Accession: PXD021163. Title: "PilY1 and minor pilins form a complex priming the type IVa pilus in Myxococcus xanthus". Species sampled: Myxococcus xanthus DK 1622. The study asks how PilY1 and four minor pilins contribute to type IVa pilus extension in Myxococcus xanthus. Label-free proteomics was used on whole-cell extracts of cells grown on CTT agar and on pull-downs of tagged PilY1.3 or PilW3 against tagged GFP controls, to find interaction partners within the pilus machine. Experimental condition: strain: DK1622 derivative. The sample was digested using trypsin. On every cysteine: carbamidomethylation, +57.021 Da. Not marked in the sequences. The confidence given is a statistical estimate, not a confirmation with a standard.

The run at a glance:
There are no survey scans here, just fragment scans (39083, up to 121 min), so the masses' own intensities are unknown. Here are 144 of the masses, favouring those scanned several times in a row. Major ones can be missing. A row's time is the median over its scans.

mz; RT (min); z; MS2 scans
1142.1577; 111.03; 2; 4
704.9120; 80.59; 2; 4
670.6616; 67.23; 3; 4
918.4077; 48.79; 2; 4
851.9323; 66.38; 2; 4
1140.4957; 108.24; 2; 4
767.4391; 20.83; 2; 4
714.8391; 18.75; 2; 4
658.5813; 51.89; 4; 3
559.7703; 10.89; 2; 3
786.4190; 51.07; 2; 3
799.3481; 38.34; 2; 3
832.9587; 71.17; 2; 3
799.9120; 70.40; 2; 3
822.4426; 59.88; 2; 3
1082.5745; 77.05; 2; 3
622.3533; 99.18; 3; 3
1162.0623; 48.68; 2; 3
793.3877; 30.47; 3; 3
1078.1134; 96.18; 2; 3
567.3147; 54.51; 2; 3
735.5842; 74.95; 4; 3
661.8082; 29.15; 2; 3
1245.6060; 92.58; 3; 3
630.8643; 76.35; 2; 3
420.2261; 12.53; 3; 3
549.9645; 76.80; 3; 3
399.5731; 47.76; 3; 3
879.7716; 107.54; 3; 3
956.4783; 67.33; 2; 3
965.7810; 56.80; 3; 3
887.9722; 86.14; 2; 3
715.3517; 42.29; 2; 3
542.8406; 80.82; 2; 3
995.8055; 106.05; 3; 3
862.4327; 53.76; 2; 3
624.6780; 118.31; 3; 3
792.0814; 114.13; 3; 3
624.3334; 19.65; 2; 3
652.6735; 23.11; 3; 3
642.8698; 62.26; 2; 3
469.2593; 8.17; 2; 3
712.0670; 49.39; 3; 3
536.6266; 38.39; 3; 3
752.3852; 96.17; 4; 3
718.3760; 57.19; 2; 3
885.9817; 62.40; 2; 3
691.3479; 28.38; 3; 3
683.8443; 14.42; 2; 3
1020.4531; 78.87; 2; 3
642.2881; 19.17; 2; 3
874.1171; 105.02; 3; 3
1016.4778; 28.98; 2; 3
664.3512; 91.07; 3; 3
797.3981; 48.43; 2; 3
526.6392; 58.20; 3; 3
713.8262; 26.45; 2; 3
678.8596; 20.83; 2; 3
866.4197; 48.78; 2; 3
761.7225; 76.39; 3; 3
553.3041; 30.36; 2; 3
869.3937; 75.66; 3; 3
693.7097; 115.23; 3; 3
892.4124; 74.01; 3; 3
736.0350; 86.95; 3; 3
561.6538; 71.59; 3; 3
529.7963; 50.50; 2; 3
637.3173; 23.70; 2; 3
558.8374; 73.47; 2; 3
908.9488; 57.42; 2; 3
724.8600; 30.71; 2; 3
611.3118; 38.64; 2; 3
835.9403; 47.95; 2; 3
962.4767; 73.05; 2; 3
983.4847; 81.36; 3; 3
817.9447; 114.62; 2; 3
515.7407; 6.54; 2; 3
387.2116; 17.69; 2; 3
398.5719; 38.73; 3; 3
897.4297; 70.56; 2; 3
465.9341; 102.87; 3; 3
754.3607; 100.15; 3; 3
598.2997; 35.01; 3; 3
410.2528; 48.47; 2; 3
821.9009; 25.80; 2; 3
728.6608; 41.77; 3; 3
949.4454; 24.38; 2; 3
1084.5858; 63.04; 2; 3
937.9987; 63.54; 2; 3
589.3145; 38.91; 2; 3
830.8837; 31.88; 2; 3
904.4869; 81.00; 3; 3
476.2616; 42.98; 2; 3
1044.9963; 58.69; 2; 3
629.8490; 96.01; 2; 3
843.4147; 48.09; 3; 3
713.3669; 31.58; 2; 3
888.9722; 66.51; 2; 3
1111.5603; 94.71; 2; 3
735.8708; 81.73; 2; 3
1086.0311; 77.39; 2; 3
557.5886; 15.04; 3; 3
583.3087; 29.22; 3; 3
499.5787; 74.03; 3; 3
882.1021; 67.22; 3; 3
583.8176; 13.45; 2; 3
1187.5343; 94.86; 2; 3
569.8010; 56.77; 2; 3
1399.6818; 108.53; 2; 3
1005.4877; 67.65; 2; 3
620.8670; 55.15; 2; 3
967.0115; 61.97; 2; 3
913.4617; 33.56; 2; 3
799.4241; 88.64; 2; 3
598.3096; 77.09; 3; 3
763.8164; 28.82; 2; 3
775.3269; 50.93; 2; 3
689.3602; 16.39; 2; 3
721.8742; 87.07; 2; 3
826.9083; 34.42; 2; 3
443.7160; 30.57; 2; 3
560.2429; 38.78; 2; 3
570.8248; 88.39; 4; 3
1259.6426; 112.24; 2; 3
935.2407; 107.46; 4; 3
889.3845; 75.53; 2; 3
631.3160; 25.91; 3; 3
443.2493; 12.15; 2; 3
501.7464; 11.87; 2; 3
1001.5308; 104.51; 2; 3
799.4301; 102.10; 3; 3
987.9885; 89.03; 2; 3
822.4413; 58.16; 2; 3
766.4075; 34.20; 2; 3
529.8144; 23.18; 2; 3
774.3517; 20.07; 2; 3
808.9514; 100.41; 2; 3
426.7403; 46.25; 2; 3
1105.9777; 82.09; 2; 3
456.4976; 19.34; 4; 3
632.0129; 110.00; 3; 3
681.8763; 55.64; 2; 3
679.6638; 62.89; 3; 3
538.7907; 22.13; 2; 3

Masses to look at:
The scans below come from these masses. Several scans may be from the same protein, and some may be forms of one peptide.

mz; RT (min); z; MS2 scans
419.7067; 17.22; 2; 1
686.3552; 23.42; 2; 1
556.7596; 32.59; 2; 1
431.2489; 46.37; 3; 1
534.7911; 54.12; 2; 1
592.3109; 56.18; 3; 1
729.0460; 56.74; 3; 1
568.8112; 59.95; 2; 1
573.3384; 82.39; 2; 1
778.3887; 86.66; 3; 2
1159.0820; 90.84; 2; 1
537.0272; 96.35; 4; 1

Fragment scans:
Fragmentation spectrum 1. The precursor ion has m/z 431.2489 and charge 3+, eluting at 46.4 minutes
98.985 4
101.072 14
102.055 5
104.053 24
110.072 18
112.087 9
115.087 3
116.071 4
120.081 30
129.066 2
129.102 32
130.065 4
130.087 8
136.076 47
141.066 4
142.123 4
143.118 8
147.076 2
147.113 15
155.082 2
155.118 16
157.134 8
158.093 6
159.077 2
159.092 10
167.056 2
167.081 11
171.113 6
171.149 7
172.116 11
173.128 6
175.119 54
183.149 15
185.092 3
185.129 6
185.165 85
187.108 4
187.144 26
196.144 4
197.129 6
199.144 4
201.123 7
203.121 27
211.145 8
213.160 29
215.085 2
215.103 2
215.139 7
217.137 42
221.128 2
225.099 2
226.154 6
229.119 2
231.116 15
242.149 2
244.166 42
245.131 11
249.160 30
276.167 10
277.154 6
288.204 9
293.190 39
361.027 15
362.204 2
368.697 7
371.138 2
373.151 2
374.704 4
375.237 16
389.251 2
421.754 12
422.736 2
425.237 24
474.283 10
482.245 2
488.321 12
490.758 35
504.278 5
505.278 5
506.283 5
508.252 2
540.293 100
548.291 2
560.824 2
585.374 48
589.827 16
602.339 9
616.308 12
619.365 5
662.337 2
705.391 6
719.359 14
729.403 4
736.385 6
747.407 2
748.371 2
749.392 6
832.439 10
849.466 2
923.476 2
Top hit: LVVMLGNAYRR
Reliability: 99%
Lower-ranked matches: none
Source protein: Tetratricopeptide repeat protein (MXAN_5319, Q1D1K3)
Labelled peaks:
| m/z | ion |
|---|---|
| 104.05 | imm. M |
| 112.09 | imm. R-NH3 |
| 136.08 | imm. Y |
| 158.09 | y1-NH3 |
| 175.12 | y1 |
| 185.17 | a2 |
| 213.16 | b2 |
| 368.70 | y6(2+) |
| 425.24 | y7(2+) |
| 482.25 | y8-NH3(2+) |
| 490.76 | y8(2+) |
| 540.29 | y9(2+) |
| 548.29 | y4-NH3 |
| 589.83 | y10(2+) |
| 662.34 | y5-NH3 |
| 719.36 | y6-NH3 |
| 736.39 | y6 |
| 832.44 | y7-NH3 |
| 849.47 | y7 |

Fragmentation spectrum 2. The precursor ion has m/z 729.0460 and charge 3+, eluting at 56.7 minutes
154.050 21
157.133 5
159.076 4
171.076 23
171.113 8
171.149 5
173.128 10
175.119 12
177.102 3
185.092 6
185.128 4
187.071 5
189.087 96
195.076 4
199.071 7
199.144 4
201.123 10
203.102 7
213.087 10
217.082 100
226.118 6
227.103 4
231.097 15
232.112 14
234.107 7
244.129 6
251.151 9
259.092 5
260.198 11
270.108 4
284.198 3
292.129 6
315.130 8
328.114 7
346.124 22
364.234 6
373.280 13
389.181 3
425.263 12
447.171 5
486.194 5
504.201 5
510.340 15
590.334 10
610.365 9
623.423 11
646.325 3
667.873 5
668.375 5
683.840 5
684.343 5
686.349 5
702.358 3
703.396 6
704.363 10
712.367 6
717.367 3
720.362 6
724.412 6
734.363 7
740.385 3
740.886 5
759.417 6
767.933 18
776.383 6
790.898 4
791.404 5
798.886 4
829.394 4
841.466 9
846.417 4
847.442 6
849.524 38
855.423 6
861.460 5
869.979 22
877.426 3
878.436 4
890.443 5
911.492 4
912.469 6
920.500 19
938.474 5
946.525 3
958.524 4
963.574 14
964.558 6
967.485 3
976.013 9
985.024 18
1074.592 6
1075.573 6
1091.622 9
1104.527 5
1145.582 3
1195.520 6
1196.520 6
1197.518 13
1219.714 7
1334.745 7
Top hit: SEETGFSLDKQNPELHLIK
Reliability: 99%
Lower-ranked matches: none
Source protein: Tetratricopeptide repeat protein (MXAN_5319, Q1D1K3)
Labelled peaks:
| m/z | ion |
|---|---|
| 159.08 | internal TG |
| 173.13 | internal SL-CO |
| 189.09 | a2 |
| 199.07 | b2-H2O |
| 201.12 | internal SL |
| 203.10 | internal ET-CO |
| 213.09 | internal ET-H2O |
| 217.08 | b2 |
| 227.10 | internal PE |
| 231.10 | internal ET |
| 244.13 | internal DK |
| 251.15 | internal LH |
| 259.09 | internal EE |
| 260.20 | y2 |
| 292.13 | internal GFS |
| 328.11 | b3-H2O |
| 346.12 | b3 |
| 364.23 | internal LHL |
| 373.28 | y3 |
| 425.26 | y7(2+) |
| 447.17 | b4 |
| 510.34 | y4 |
| 590.33 | internal PELHL |
| 610.37 | y10(2+) |
| 623.42 | y5 |
| 667.87 | y11(2+) |
| 668.38 | y11(2+) iso1 |
| 724.41 | y12(2+) |
| 759.42 | y13-NH3(2+) |
| 767.93 | y13(2+) |
| 829.39 | b15-H2O(2+) |
| 841.47 | y14(2+) |
| 849.52 | y7 |
| 861.46 | y15-NH3(2+) |
| 869.98 | y15(2+) |
| 911.49 | y16-H2O(2+) |
| 920.50 | y16(2+) |
| 946.53 | y8-NH3 |
| 963.57 | y8 |
| 976.01 | y17-H2O(2+) |
| 985.02 | y17(2+) |
| 1074.59 | y9-NH3 |
| 1091.62 | y9 |
| 1219.71 | y10 |
| 1334.75 | y11 |

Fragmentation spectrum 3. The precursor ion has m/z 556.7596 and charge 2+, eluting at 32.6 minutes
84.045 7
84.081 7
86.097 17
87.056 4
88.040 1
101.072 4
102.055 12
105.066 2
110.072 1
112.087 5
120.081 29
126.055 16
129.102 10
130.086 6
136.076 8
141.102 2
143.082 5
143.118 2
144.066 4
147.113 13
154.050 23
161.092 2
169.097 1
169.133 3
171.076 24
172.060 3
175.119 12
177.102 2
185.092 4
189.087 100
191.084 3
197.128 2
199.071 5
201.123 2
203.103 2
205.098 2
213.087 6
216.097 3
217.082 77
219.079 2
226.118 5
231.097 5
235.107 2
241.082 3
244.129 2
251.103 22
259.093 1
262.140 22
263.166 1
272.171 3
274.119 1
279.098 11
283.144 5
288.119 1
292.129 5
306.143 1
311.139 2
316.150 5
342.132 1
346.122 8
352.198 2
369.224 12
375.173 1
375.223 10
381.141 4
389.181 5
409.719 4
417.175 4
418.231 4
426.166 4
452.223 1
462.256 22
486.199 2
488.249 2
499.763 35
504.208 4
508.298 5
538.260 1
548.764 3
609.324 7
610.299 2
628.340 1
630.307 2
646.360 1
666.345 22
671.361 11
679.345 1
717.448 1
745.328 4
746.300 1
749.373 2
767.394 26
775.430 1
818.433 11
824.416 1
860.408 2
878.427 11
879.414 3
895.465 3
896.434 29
Relative to scan 2, the neutral mass is about 1072.61 Da lighter. Recurring here: scan 2's b2 and b3. Moved by the same mass: scan 2's y11 to 262.14 (y2 here).
Top hit: SEETGFSLDK
Reliability: 99%
Lower-ranked matches: none
Source protein: Tetratricopeptide repeat protein (MXAN_5319, Q1D1K3)
Labelled peaks:
| m/z | ion |
|---|---|
| 84.05 | imm. E-H2O |
| 84.08 | imm. K-NH3 |
| 86.10 | imm. L/I |
| 88.04 | imm. D |
| 102.06 | imm. E |
| 120.08 | imm. F |
| 129.10 | y1-H2O |
| 130.09 | y1-NH3 |
| 147.11 | y1 |
| 177.10 | internal GF-CO |
| 189.09 | a2 |
| 199.07 | b2-H2O |
| 201.12 | internal SL |
| 203.10 | internal ET-CO |
| 205.10 | internal GF |
| 213.09 | internal ET-H2O |
| 217.08 | b2 |
| 231.10 | internal ET |
| 235.11 | internal FS |
| 241.08 | internal EE-H2O |
| 244.13 | y2-H2O |
| 259.09 | internal EE |
| 262.14 | y2 |
| 274.12 | internal GFS-H2O |
| 288.12 | internal ETG |
| 292.13 | internal GFS |
| 306.14 | internal TGF |
| 316.15 | internal SLD |
| 346.12 | b3 |
| 375.22 | y3 |
| 462.26 | y4 |
| 609.32 | y5 |
| 666.35 | y6 |
| 767.39 | y7 |
| 878.43 | y8-H2O |
| 879.41 | y8-NH3 |
| 896.43 | y8 |

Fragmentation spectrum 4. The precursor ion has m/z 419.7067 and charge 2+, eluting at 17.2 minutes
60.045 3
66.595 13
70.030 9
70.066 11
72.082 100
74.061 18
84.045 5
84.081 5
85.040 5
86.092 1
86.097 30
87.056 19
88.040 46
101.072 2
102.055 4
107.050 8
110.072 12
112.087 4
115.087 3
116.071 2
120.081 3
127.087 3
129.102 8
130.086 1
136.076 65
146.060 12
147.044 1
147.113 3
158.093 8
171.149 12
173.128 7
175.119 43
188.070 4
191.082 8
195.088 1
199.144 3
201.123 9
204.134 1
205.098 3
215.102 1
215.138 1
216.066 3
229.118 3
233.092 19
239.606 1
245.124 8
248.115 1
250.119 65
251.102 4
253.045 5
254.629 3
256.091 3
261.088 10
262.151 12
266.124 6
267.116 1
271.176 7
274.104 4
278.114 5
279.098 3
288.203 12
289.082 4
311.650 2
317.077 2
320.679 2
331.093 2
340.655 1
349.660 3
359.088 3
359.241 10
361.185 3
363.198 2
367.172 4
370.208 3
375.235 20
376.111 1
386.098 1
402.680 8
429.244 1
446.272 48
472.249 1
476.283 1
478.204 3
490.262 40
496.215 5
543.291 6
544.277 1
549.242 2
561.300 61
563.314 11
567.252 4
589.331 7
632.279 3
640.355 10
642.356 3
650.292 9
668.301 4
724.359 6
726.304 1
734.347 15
Top hit: NYDSALR
Reliability: 99%
Lower-ranked matches: none
Source protein: Tetratricopeptide repeat protein (MXAN_5319, Q1D1K3)
Labelled peaks:
| m/z | ion |
|---|---|
| 60.05 | imm. S |
| 86.10 | imm. L/I |
| 87.06 | a1 |
| 88.04 | imm. D |
| 112.09 | imm. R-NH3 |
| 136.08 | imm. Y |
| 158.09 | y1-NH3 |
| 175.12 | y1 |
| 250.12 | a2 |
| 251.10 | internal YD-CO |
| 256.09 | internal DSA-H2O |
| 261.09 | b2-NH3 |
| 271.18 | y2-NH3 |
| 274.10 | internal DSA |
| 278.11 | b2 |
| 279.10 | internal YD |
| 288.20 | y2 |
| 359.24 | y3 |
| 376.11 | b3-NH3 |
| 429.24 | y4-NH3 |
| 446.27 | y4 |
| 543.29 | y5-H2O |
| 544.28 | y5-NH3 |
| 561.30 | y5 |
| 724.36 | y6 |

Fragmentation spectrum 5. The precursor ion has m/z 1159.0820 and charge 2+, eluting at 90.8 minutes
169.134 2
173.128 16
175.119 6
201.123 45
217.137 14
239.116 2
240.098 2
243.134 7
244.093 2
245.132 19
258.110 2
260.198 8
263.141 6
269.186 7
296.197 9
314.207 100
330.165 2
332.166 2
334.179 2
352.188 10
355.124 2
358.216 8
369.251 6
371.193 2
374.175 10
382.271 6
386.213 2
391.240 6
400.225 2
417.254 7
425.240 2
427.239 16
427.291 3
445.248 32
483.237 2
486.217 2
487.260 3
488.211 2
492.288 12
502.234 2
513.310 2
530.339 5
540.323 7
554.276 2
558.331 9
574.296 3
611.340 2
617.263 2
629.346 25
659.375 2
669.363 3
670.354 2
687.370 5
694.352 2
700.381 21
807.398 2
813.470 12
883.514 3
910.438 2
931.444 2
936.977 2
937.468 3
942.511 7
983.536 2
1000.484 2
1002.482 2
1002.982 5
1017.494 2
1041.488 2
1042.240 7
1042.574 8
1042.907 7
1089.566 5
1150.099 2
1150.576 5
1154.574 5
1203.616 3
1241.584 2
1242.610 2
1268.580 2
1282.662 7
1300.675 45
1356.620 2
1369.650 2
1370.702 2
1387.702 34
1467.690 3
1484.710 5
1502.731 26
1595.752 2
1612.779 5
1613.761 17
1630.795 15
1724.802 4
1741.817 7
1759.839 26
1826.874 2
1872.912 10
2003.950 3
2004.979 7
Top hit: SLLMLEQDSPNFELAHTMLK
Reliability: 99%
Lower-ranked matches: none
Source protein: Tetratricopeptide repeat protein (MXAN_5319, Q1D1K3)
Labelled peaks:
| m/z | ion |
|---|---|
| 173.13 | a2 |
| 201.12 | b2 |
| 217.14 | internal LM-CO |
| 239.12 | internal HT |
| 240.10 | internal EQ-H2O |
| 243.13 | internal LE |
| 244.09 | internal QD |
| 245.13 | internal LM |
| 258.11 | internal EQ |
| 260.20 | y2 |
| 296.20 | b3-H2O |
| 314.21 | b3 |
| 358.22 | internal LLM |
| 371.19 | internal LEQ |
| 374.18 | internal MLE |
| 391.24 | y3 |
| 417.25 | a4 |
| 427.24 | b4-H2O |
| 445.25 | b4 |
| 483.24 | internal HTML |
| 486.22 | internal LEQD |
| 487.26 | internal LMLE |
| 488.21 | internal PNFE |
| 492.29 | y4 |
| 502.23 | internal MLEQ |
| 530.34 | a5 |
| 540.32 | b5-H2O |
| 558.33 | b5 |
| 611.34 | y5-H2O |
| 629.35 | y5 |
| 669.36 | b6-H2O |
| 687.37 | b6 |
| 694.35 | y12(2+) |
| 700.38 | y6 |
| 807.40 | y14-NH3(2+) |
| 813.47 | y7 |
| 936.98 | y16(2+) |
| 942.51 | y8 |
| 1002.48 | y17(2+) |
| 1002.98 | y17(2+) iso1 |
| 1017.49 | b9 |
| 1089.57 | y9 |
| 1150.58 | prec-NH3(2+) |
| 1203.62 | y10 |
| 1282.66 | y11-H2O |
| 1300.68 | y11 |
| 1387.70 | y12 |
| 1484.71 | y13-H2O |
| 1502.73 | y13 |
| 1612.78 | y14-H2O |
| 1613.76 | y14-NH3 |
| 1630.80 | y14 |
| 1741.82 | y15-H2O |
| 1759.84 | y15 |
| 1872.91 | y16 |
| 2003.95 | y17 |

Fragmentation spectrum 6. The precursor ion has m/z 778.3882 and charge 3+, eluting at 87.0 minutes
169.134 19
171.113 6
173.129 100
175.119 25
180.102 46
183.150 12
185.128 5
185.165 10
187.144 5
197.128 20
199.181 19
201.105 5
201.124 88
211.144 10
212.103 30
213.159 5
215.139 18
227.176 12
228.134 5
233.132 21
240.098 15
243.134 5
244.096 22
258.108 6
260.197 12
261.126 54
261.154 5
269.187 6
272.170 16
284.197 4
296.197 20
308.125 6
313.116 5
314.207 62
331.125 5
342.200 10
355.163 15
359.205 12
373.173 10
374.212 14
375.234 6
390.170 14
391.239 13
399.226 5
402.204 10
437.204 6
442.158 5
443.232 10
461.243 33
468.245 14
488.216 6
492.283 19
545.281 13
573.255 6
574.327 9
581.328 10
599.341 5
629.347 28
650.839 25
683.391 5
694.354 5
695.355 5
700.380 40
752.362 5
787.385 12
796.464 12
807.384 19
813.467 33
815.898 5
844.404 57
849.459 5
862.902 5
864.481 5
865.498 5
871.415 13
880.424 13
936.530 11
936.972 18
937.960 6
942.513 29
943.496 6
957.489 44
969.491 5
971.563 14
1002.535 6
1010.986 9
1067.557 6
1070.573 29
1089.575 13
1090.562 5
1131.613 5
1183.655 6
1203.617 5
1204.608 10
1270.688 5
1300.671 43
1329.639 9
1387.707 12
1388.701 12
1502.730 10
Compared with scan 5, the neutral mass is about 15.99 Da heavier. The peaks in common include that scan's y8, y9, y10, y11, y12, y12(2+), y13 and y16(2+). Shifted by that mass: scan 5's b4 to 461.24, b5 to 574.33.
Top hit: SLLM(ox)LEQDSPNFELAHTMLK
Reliability: 99%
Lower-ranked matches: none
Source protein: Tetratricopeptide repeat protein (MXAN_5319, Q1D1K3)
Labelled peaks:
| m/z | ion |
|---|---|
| 173.13 | a2 |
| 185.13 | internal LA |
| 199.18 | internal LL-CO |
| 201.12 | b2 |
| 212.10 | internal PN |
| 215.14 | internal LE-CO |
| 227.18 | internal LL |
| 233.13 | internal LM(ox)-CO |
| 240.10 | internal EQ-H2O |
| 243.13 | internal LE |
| 258.11 | internal EQ |
| 260.20 | y2 |
| 261.13 | internal LM(ox) |
| 296.20 | b3-H2O |
| 313.12 | internal QDS-H2O |
| 314.21 | b3 |
| 331.13 | internal QDS |
| 374.21 | y3-NH3 |
| 390.17 | internal M(ox)LE |
| 391.24 | y3 |
| 443.23 | b4-H2O |
| 461.24 | b4 |
| 488.22 | internal PNFE |
| 492.28 | y4 |
| 574.33 | b5 |
| 629.35 | y5 |
| 650.84 | y11(2+) |
| 694.35 | y12(2+) |
| 700.38 | y6 |
| 807.38 | y14-NH3(2+) |
| 813.47 | y7 |
| 815.90 | y14(2+) |
| 871.42 | y15-H2O(2+) |
| 880.42 | y15(2+) |
| 936.97 | y16(2+) |
| 942.51 | y8 |
| 969.49 | b9-CH4SO |
| 1089.58 | y9 |
| 1203.62 | y10 |
| 1300.67 | y11 |
| 1387.71 | y12 |
| 1388.70 | y12 iso1 |
| 1502.73 | y13 |

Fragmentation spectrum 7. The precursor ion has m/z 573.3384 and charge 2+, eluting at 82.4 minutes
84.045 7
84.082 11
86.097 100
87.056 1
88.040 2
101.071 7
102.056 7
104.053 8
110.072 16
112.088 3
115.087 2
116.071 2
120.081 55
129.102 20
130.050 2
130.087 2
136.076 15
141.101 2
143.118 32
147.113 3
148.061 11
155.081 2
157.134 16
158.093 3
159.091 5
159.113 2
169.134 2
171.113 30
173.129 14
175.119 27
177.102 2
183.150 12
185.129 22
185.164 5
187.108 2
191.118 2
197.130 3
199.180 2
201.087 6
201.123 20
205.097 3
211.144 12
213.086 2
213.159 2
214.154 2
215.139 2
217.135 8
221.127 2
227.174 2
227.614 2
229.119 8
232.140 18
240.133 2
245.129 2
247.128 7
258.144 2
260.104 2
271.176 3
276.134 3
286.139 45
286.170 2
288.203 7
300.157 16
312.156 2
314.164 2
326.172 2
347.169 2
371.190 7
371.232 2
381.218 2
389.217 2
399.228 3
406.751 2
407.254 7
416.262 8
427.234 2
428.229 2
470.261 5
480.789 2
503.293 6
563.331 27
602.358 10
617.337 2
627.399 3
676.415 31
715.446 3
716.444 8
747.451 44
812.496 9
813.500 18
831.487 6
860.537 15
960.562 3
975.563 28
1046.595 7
Top hit: VADLAIFQLR
Reliability: 99%
Lower-ranked matches: none
Source protein: Metal dependent amidohydrolase (MXAN_0886, Q1DDX6)
Labelled peaks:
| m/z | ion |
|---|---|
| 84.05 | imm. Q-NH3 |
| 86.10 | imm. L/I |
| 88.04 | imm. D |
| 101.07 | imm. Q |
| 112.09 | imm. R-NH3 |
| 120.08 | imm. F |
| 143.12 | a2 |
| 158.09 | y1-NH3 |
| 171.11 | b2 |
| 175.12 | y1 |
| 201.12 | internal DL-CO |
| 229.12 | internal DL |
| 258.14 | a3 |
| 271.18 | y2-NH3 |
| 276.13 | internal FQ |
| 286.14 | b3 |
| 288.20 | y2 |
| 300.16 | internal ADL |
| 371.19 | internal ADLA |
| 371.23 | a4 |
| 389.22 | internal IFQ |
| 399.23 | b4 |
| 416.26 | y3 |
| 470.26 | b5 |
| 563.33 | y4 |
| 676.42 | y5 |
| 747.45 | y6 |
| 860.54 | y7 |
| 975.56 | y8 |
| 1046.60 | y9 |
Likely also present: ALFPLVSAAVR (2+), giving b2 185.13, y5 503.29, y6 602.36, y7 715.45, y8 812.50

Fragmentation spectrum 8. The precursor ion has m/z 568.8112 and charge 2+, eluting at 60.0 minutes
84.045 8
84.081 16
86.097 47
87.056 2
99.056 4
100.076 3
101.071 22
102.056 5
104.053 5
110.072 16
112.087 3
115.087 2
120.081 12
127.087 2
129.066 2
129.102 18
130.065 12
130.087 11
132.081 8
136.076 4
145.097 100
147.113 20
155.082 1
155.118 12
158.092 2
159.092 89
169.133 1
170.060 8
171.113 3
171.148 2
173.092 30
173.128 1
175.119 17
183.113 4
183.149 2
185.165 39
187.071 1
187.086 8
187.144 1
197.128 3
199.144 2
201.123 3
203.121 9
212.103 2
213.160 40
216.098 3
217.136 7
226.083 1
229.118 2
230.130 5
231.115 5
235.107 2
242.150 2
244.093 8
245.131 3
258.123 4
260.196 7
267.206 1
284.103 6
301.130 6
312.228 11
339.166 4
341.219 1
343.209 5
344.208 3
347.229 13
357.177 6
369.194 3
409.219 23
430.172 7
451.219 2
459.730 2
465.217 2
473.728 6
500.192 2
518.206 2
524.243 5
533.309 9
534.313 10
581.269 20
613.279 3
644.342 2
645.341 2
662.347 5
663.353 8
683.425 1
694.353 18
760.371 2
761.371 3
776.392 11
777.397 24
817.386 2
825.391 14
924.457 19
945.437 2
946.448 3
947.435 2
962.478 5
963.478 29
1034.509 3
Against scan 1, this peptide measures about 155.12 Da lighter. Recurring here: that scan's b2 and y1. Shifted by that mass: scan 1's y6 to 581.27 (y5 here), y7 to 694.35 (y6 here).
Top hit: LVVMLGN(deam)AYR
Reliability: 98%
Lower-ranked matches: none
Source protein: Tetratricopeptide repeat protein (MXAN_5319, Q1D1K3)
Labelled peaks:
| m/z | ion |
|---|---|
| 86.10 | imm. L/I |
| 104.05 | imm. M |
| 112.09 | imm. R-NH3 |
| 136.08 | imm. Y |
| 158.09 | y1-NH3 |
| 175.12 | y1 |
| 185.17 | a2 |
| 213.16 | b2 |
| 244.09 | internal GN(deam)A |
| 312.23 | b3 |
| 339.17 | y6-NH3(2+) |
| 357.18 | internal LGN(deam)A |
| 409.22 | y3 |
| 524.24 | y4 |
| 581.27 | y5 |
| 694.35 | y6 |
| 825.39 | y7 |
| 924.46 | y8 |

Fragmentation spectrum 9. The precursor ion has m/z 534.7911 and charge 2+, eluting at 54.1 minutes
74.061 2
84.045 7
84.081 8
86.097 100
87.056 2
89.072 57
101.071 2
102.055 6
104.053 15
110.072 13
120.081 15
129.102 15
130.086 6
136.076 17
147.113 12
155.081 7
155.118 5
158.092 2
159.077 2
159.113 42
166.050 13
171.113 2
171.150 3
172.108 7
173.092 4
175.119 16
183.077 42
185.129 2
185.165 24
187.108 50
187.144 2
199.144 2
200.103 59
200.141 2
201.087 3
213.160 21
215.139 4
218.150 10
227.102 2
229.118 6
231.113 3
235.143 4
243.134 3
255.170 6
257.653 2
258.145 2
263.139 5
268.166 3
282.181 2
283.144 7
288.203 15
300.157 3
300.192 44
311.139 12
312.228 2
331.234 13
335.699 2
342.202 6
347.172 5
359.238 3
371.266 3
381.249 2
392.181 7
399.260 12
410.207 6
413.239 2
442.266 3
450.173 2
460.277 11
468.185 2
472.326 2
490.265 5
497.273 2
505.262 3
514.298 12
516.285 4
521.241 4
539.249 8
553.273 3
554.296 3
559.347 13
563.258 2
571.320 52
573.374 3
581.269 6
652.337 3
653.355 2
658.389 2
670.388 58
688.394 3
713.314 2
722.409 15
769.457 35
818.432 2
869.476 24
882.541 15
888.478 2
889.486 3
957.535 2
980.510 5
Top hit: AQFYVELAK
Reliability: 99%
Lower-ranked matches: none
Source protein: Tetratricopeptide repeat protein (MXAN_5319, Q1D1K3)
Labelled peaks:
| m/z | ion |
|---|---|
| 84.05 | imm. E-H2O |
| 84.08 | imm. K-NH3 |
| 86.10 | imm. L/I |
| 101.07 | imm. Q |
| 102.06 | imm. E |
| 120.08 | imm. F |
| 129.10 | y1-H2O |
| 130.09 | y1-NH3 |
| 136.08 | imm. Y |
| 147.11 | y1 |
| 172.11 | a2 |
| 183.08 | b2-NH3 |
| 200.10 | b2 |
| 200.14 | y2-H2O |
| 218.15 | y2 |
| 331.23 | y3 |
| 342.20 | internal VEL |
| 347.17 | b3 |
| 392.18 | internal YVE |
| 410.21 | internal FYV |
| 413.24 | internal VELA |
| 442.27 | y4-H2O |
| 460.28 | y4 |
| 490.27 | y8-H2O(2+) |
| 505.26 | internal YVEL |
| 539.25 | internal FYVE |
| 559.35 | y5 |
| 722.41 | y6 |
| 869.48 | y7 |
| 980.51 | y8-NH3 |
Likely also present: SVIVVGPELR (2+), giving y1 175.12, b2 187.11, y2 288.20, b3 300.19, b4 399.26, y4 514.30, y5 571.32, y6 670.39, y7 769.46, y8 882.54

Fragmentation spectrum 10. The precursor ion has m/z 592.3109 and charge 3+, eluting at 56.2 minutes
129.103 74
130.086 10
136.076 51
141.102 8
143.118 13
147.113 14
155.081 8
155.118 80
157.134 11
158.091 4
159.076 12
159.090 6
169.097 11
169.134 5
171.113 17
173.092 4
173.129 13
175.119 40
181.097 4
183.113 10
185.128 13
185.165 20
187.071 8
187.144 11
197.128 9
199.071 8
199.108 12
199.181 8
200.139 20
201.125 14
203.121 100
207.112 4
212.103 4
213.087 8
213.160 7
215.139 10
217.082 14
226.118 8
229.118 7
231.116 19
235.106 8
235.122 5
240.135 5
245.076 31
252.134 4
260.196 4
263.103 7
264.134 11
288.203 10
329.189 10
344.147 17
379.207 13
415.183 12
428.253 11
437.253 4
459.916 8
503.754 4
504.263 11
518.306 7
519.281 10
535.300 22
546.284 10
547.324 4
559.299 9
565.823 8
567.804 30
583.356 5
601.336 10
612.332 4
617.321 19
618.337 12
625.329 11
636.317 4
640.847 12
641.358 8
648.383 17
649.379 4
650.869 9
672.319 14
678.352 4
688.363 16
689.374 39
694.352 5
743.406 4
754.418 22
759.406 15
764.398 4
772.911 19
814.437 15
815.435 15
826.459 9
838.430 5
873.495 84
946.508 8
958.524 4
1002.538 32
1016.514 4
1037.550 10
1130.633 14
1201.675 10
Top hit: RLLAEGNFDAAAEEIR
Reliability: 90%
Lower-ranked matches: none
Source protein: Tetratricopeptide repeat protein (MXAN_5319, Q1D1K3)
Labelled peaks:
| m/z | ion |
|---|---|
| 158.09 | y1-NH3 |
| 175.12 | y1 |
| 288.20 | y2 |
| 546.28 | y4 |
| 583.36 | b5 |
| 617.32 | y5 |
| 688.36 | y6 |
| 754.42 | b7 |
| 759.41 | y7 |
| 1016.51 | b9 |

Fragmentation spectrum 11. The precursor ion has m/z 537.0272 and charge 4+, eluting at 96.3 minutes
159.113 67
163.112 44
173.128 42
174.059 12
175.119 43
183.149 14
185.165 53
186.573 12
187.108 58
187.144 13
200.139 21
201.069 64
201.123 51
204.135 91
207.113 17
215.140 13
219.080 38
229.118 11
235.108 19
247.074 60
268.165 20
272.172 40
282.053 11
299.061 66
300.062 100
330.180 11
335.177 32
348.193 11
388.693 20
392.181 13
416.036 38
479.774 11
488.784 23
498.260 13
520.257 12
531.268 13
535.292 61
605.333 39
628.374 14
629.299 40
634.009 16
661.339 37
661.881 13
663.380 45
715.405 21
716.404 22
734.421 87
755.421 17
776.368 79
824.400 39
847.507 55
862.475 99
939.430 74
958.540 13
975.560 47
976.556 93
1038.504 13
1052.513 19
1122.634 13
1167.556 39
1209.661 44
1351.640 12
Top hit: MDASRAQFYVELAKSLMGK
Reliability: 90%
Lower-ranked matches: none
Source protein: Tetratricopeptide repeat protein (MXAN_5319, Q1D1K3)
Labelled peaks:
| m/z | ion |
|---|---|
| 187.11 | y2-NH3 |
| 204.14 | y2 |
| 219.08 | a2 |
| 247.07 | b2 |
| 335.18 | y3 |
| 392.18 | internal YVE |
| 479.77 | y9-H2O(2+) |
| 488.78 | y9(2+) |
| 535.29 | y5 |
| 663.38 | y6 |
| 716.40 | y7-H2O |
| 734.42 | y7 |
| 847.51 | y8 |
| 862.48 | y15-NH3(2+) |
| 958.54 | y9-H2O |
| 976.56 | y9 |

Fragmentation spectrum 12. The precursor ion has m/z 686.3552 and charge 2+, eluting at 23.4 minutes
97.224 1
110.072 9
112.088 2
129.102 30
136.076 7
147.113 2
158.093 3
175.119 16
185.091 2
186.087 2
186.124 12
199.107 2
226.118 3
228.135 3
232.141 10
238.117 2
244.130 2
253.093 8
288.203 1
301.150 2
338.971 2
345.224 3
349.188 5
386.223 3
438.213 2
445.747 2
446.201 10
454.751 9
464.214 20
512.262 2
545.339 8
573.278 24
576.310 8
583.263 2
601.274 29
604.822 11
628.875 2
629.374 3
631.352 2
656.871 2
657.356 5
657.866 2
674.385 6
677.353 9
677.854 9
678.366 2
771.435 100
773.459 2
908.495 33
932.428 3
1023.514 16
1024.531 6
Top hit: YGKDHPESLLGR
Reliability: 99%
Lower-ranked matches: none
Source protein: Tetratricopeptide repeat protein (MXAN_5319, Q1D1K3)
Labelled peaks:
| m/z | ion |
|---|---|
| 110.07 | imm. H |
| 112.09 | imm. R-NH3 |
| 136.08 | imm. Y |
| 158.09 | y1-NH3 |
| 175.12 | y1 |
| 186.12 | internal GK |
| 232.14 | y2 |
| 244.13 | internal KD |
| 253.09 | internal DH |
| 301.15 | internal GKD |
| 345.22 | y3 |
| 349.19 | b3 |
| 386.22 | y7(2+) |
| 445.75 | y8-H2O(2+) |
| 446.20 | b4-H2O |
| 454.75 | y8(2+) |
| 464.21 | b4 |
| 512.26 | y9(2+) |
| 545.34 | y5 |
| 573.28 | a5 |
| 576.31 | y10(2+) |
| 583.26 | b5-H2O |
| 601.27 | b5 |
| 604.82 | y11(2+) |
| 657.36 | y6-NH3 |
| 674.39 | y6 |
| 677.35 | prec-H2O(2+) |
| 677.85 | prec-H2O(2+) iso1 |
| 771.44 | y7 |
| 908.50 | y8 |
| 1023.51 | y9 |

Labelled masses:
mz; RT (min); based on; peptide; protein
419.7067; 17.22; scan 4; NYDSALR; Tetratricopeptide repeat protein (Q1D1K3)
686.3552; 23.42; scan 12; YGKDHPESLLGR; Tetratricopeptide repeat protein (Q1D1K3)
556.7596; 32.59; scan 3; SEETGFSLDK; Tetratricopeptide repeat protein (Q1D1K3)
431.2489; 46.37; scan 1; LVVMLGNAYRR; Tetratricopeptide repeat protein (Q1D1K3)
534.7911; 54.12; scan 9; AQFYVELAK; Tetratricopeptide repeat protein (Q1D1K3)
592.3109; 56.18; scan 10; RLLAEGNFDAAAEEIR; Tetratricopeptide repeat protein (Q1D1K3)
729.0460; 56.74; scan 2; SEETGFSLDKQNPELHLIK; Tetratricopeptide repeat protein (Q1D1K3)
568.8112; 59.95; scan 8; LVVMLGN(deam)AYR; Tetratricopeptide repeat protein (Q1D1K3)
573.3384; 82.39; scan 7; VADLAIFQLR; Metal dependent amidohydrolase (Q1DDX6)
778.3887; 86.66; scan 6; SLLM(ox)LEQDSPNFELAHTMLK; Tetratricopeptide repeat protein (Q1D1K3)
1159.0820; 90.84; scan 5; SLLMLEQDSPNFELAHTMLK; Tetratricopeptide repeat protein (Q1D1K3)
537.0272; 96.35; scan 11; MDASRAQFYVELAKSLMGK; Tetratricopeptide repeat protein (Q1D1K3)

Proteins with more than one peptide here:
- Scans 1, 2, 3, 4, 5, 6, 8, 9, 10, 11 and 12: 10 peptides of Tetratricopeptide repeat protein (MXAN_5319, Q1D1K3). These scans cover residues 506-544, 607-625, 628-643, 648-666 and 690-700 of its 841 residues.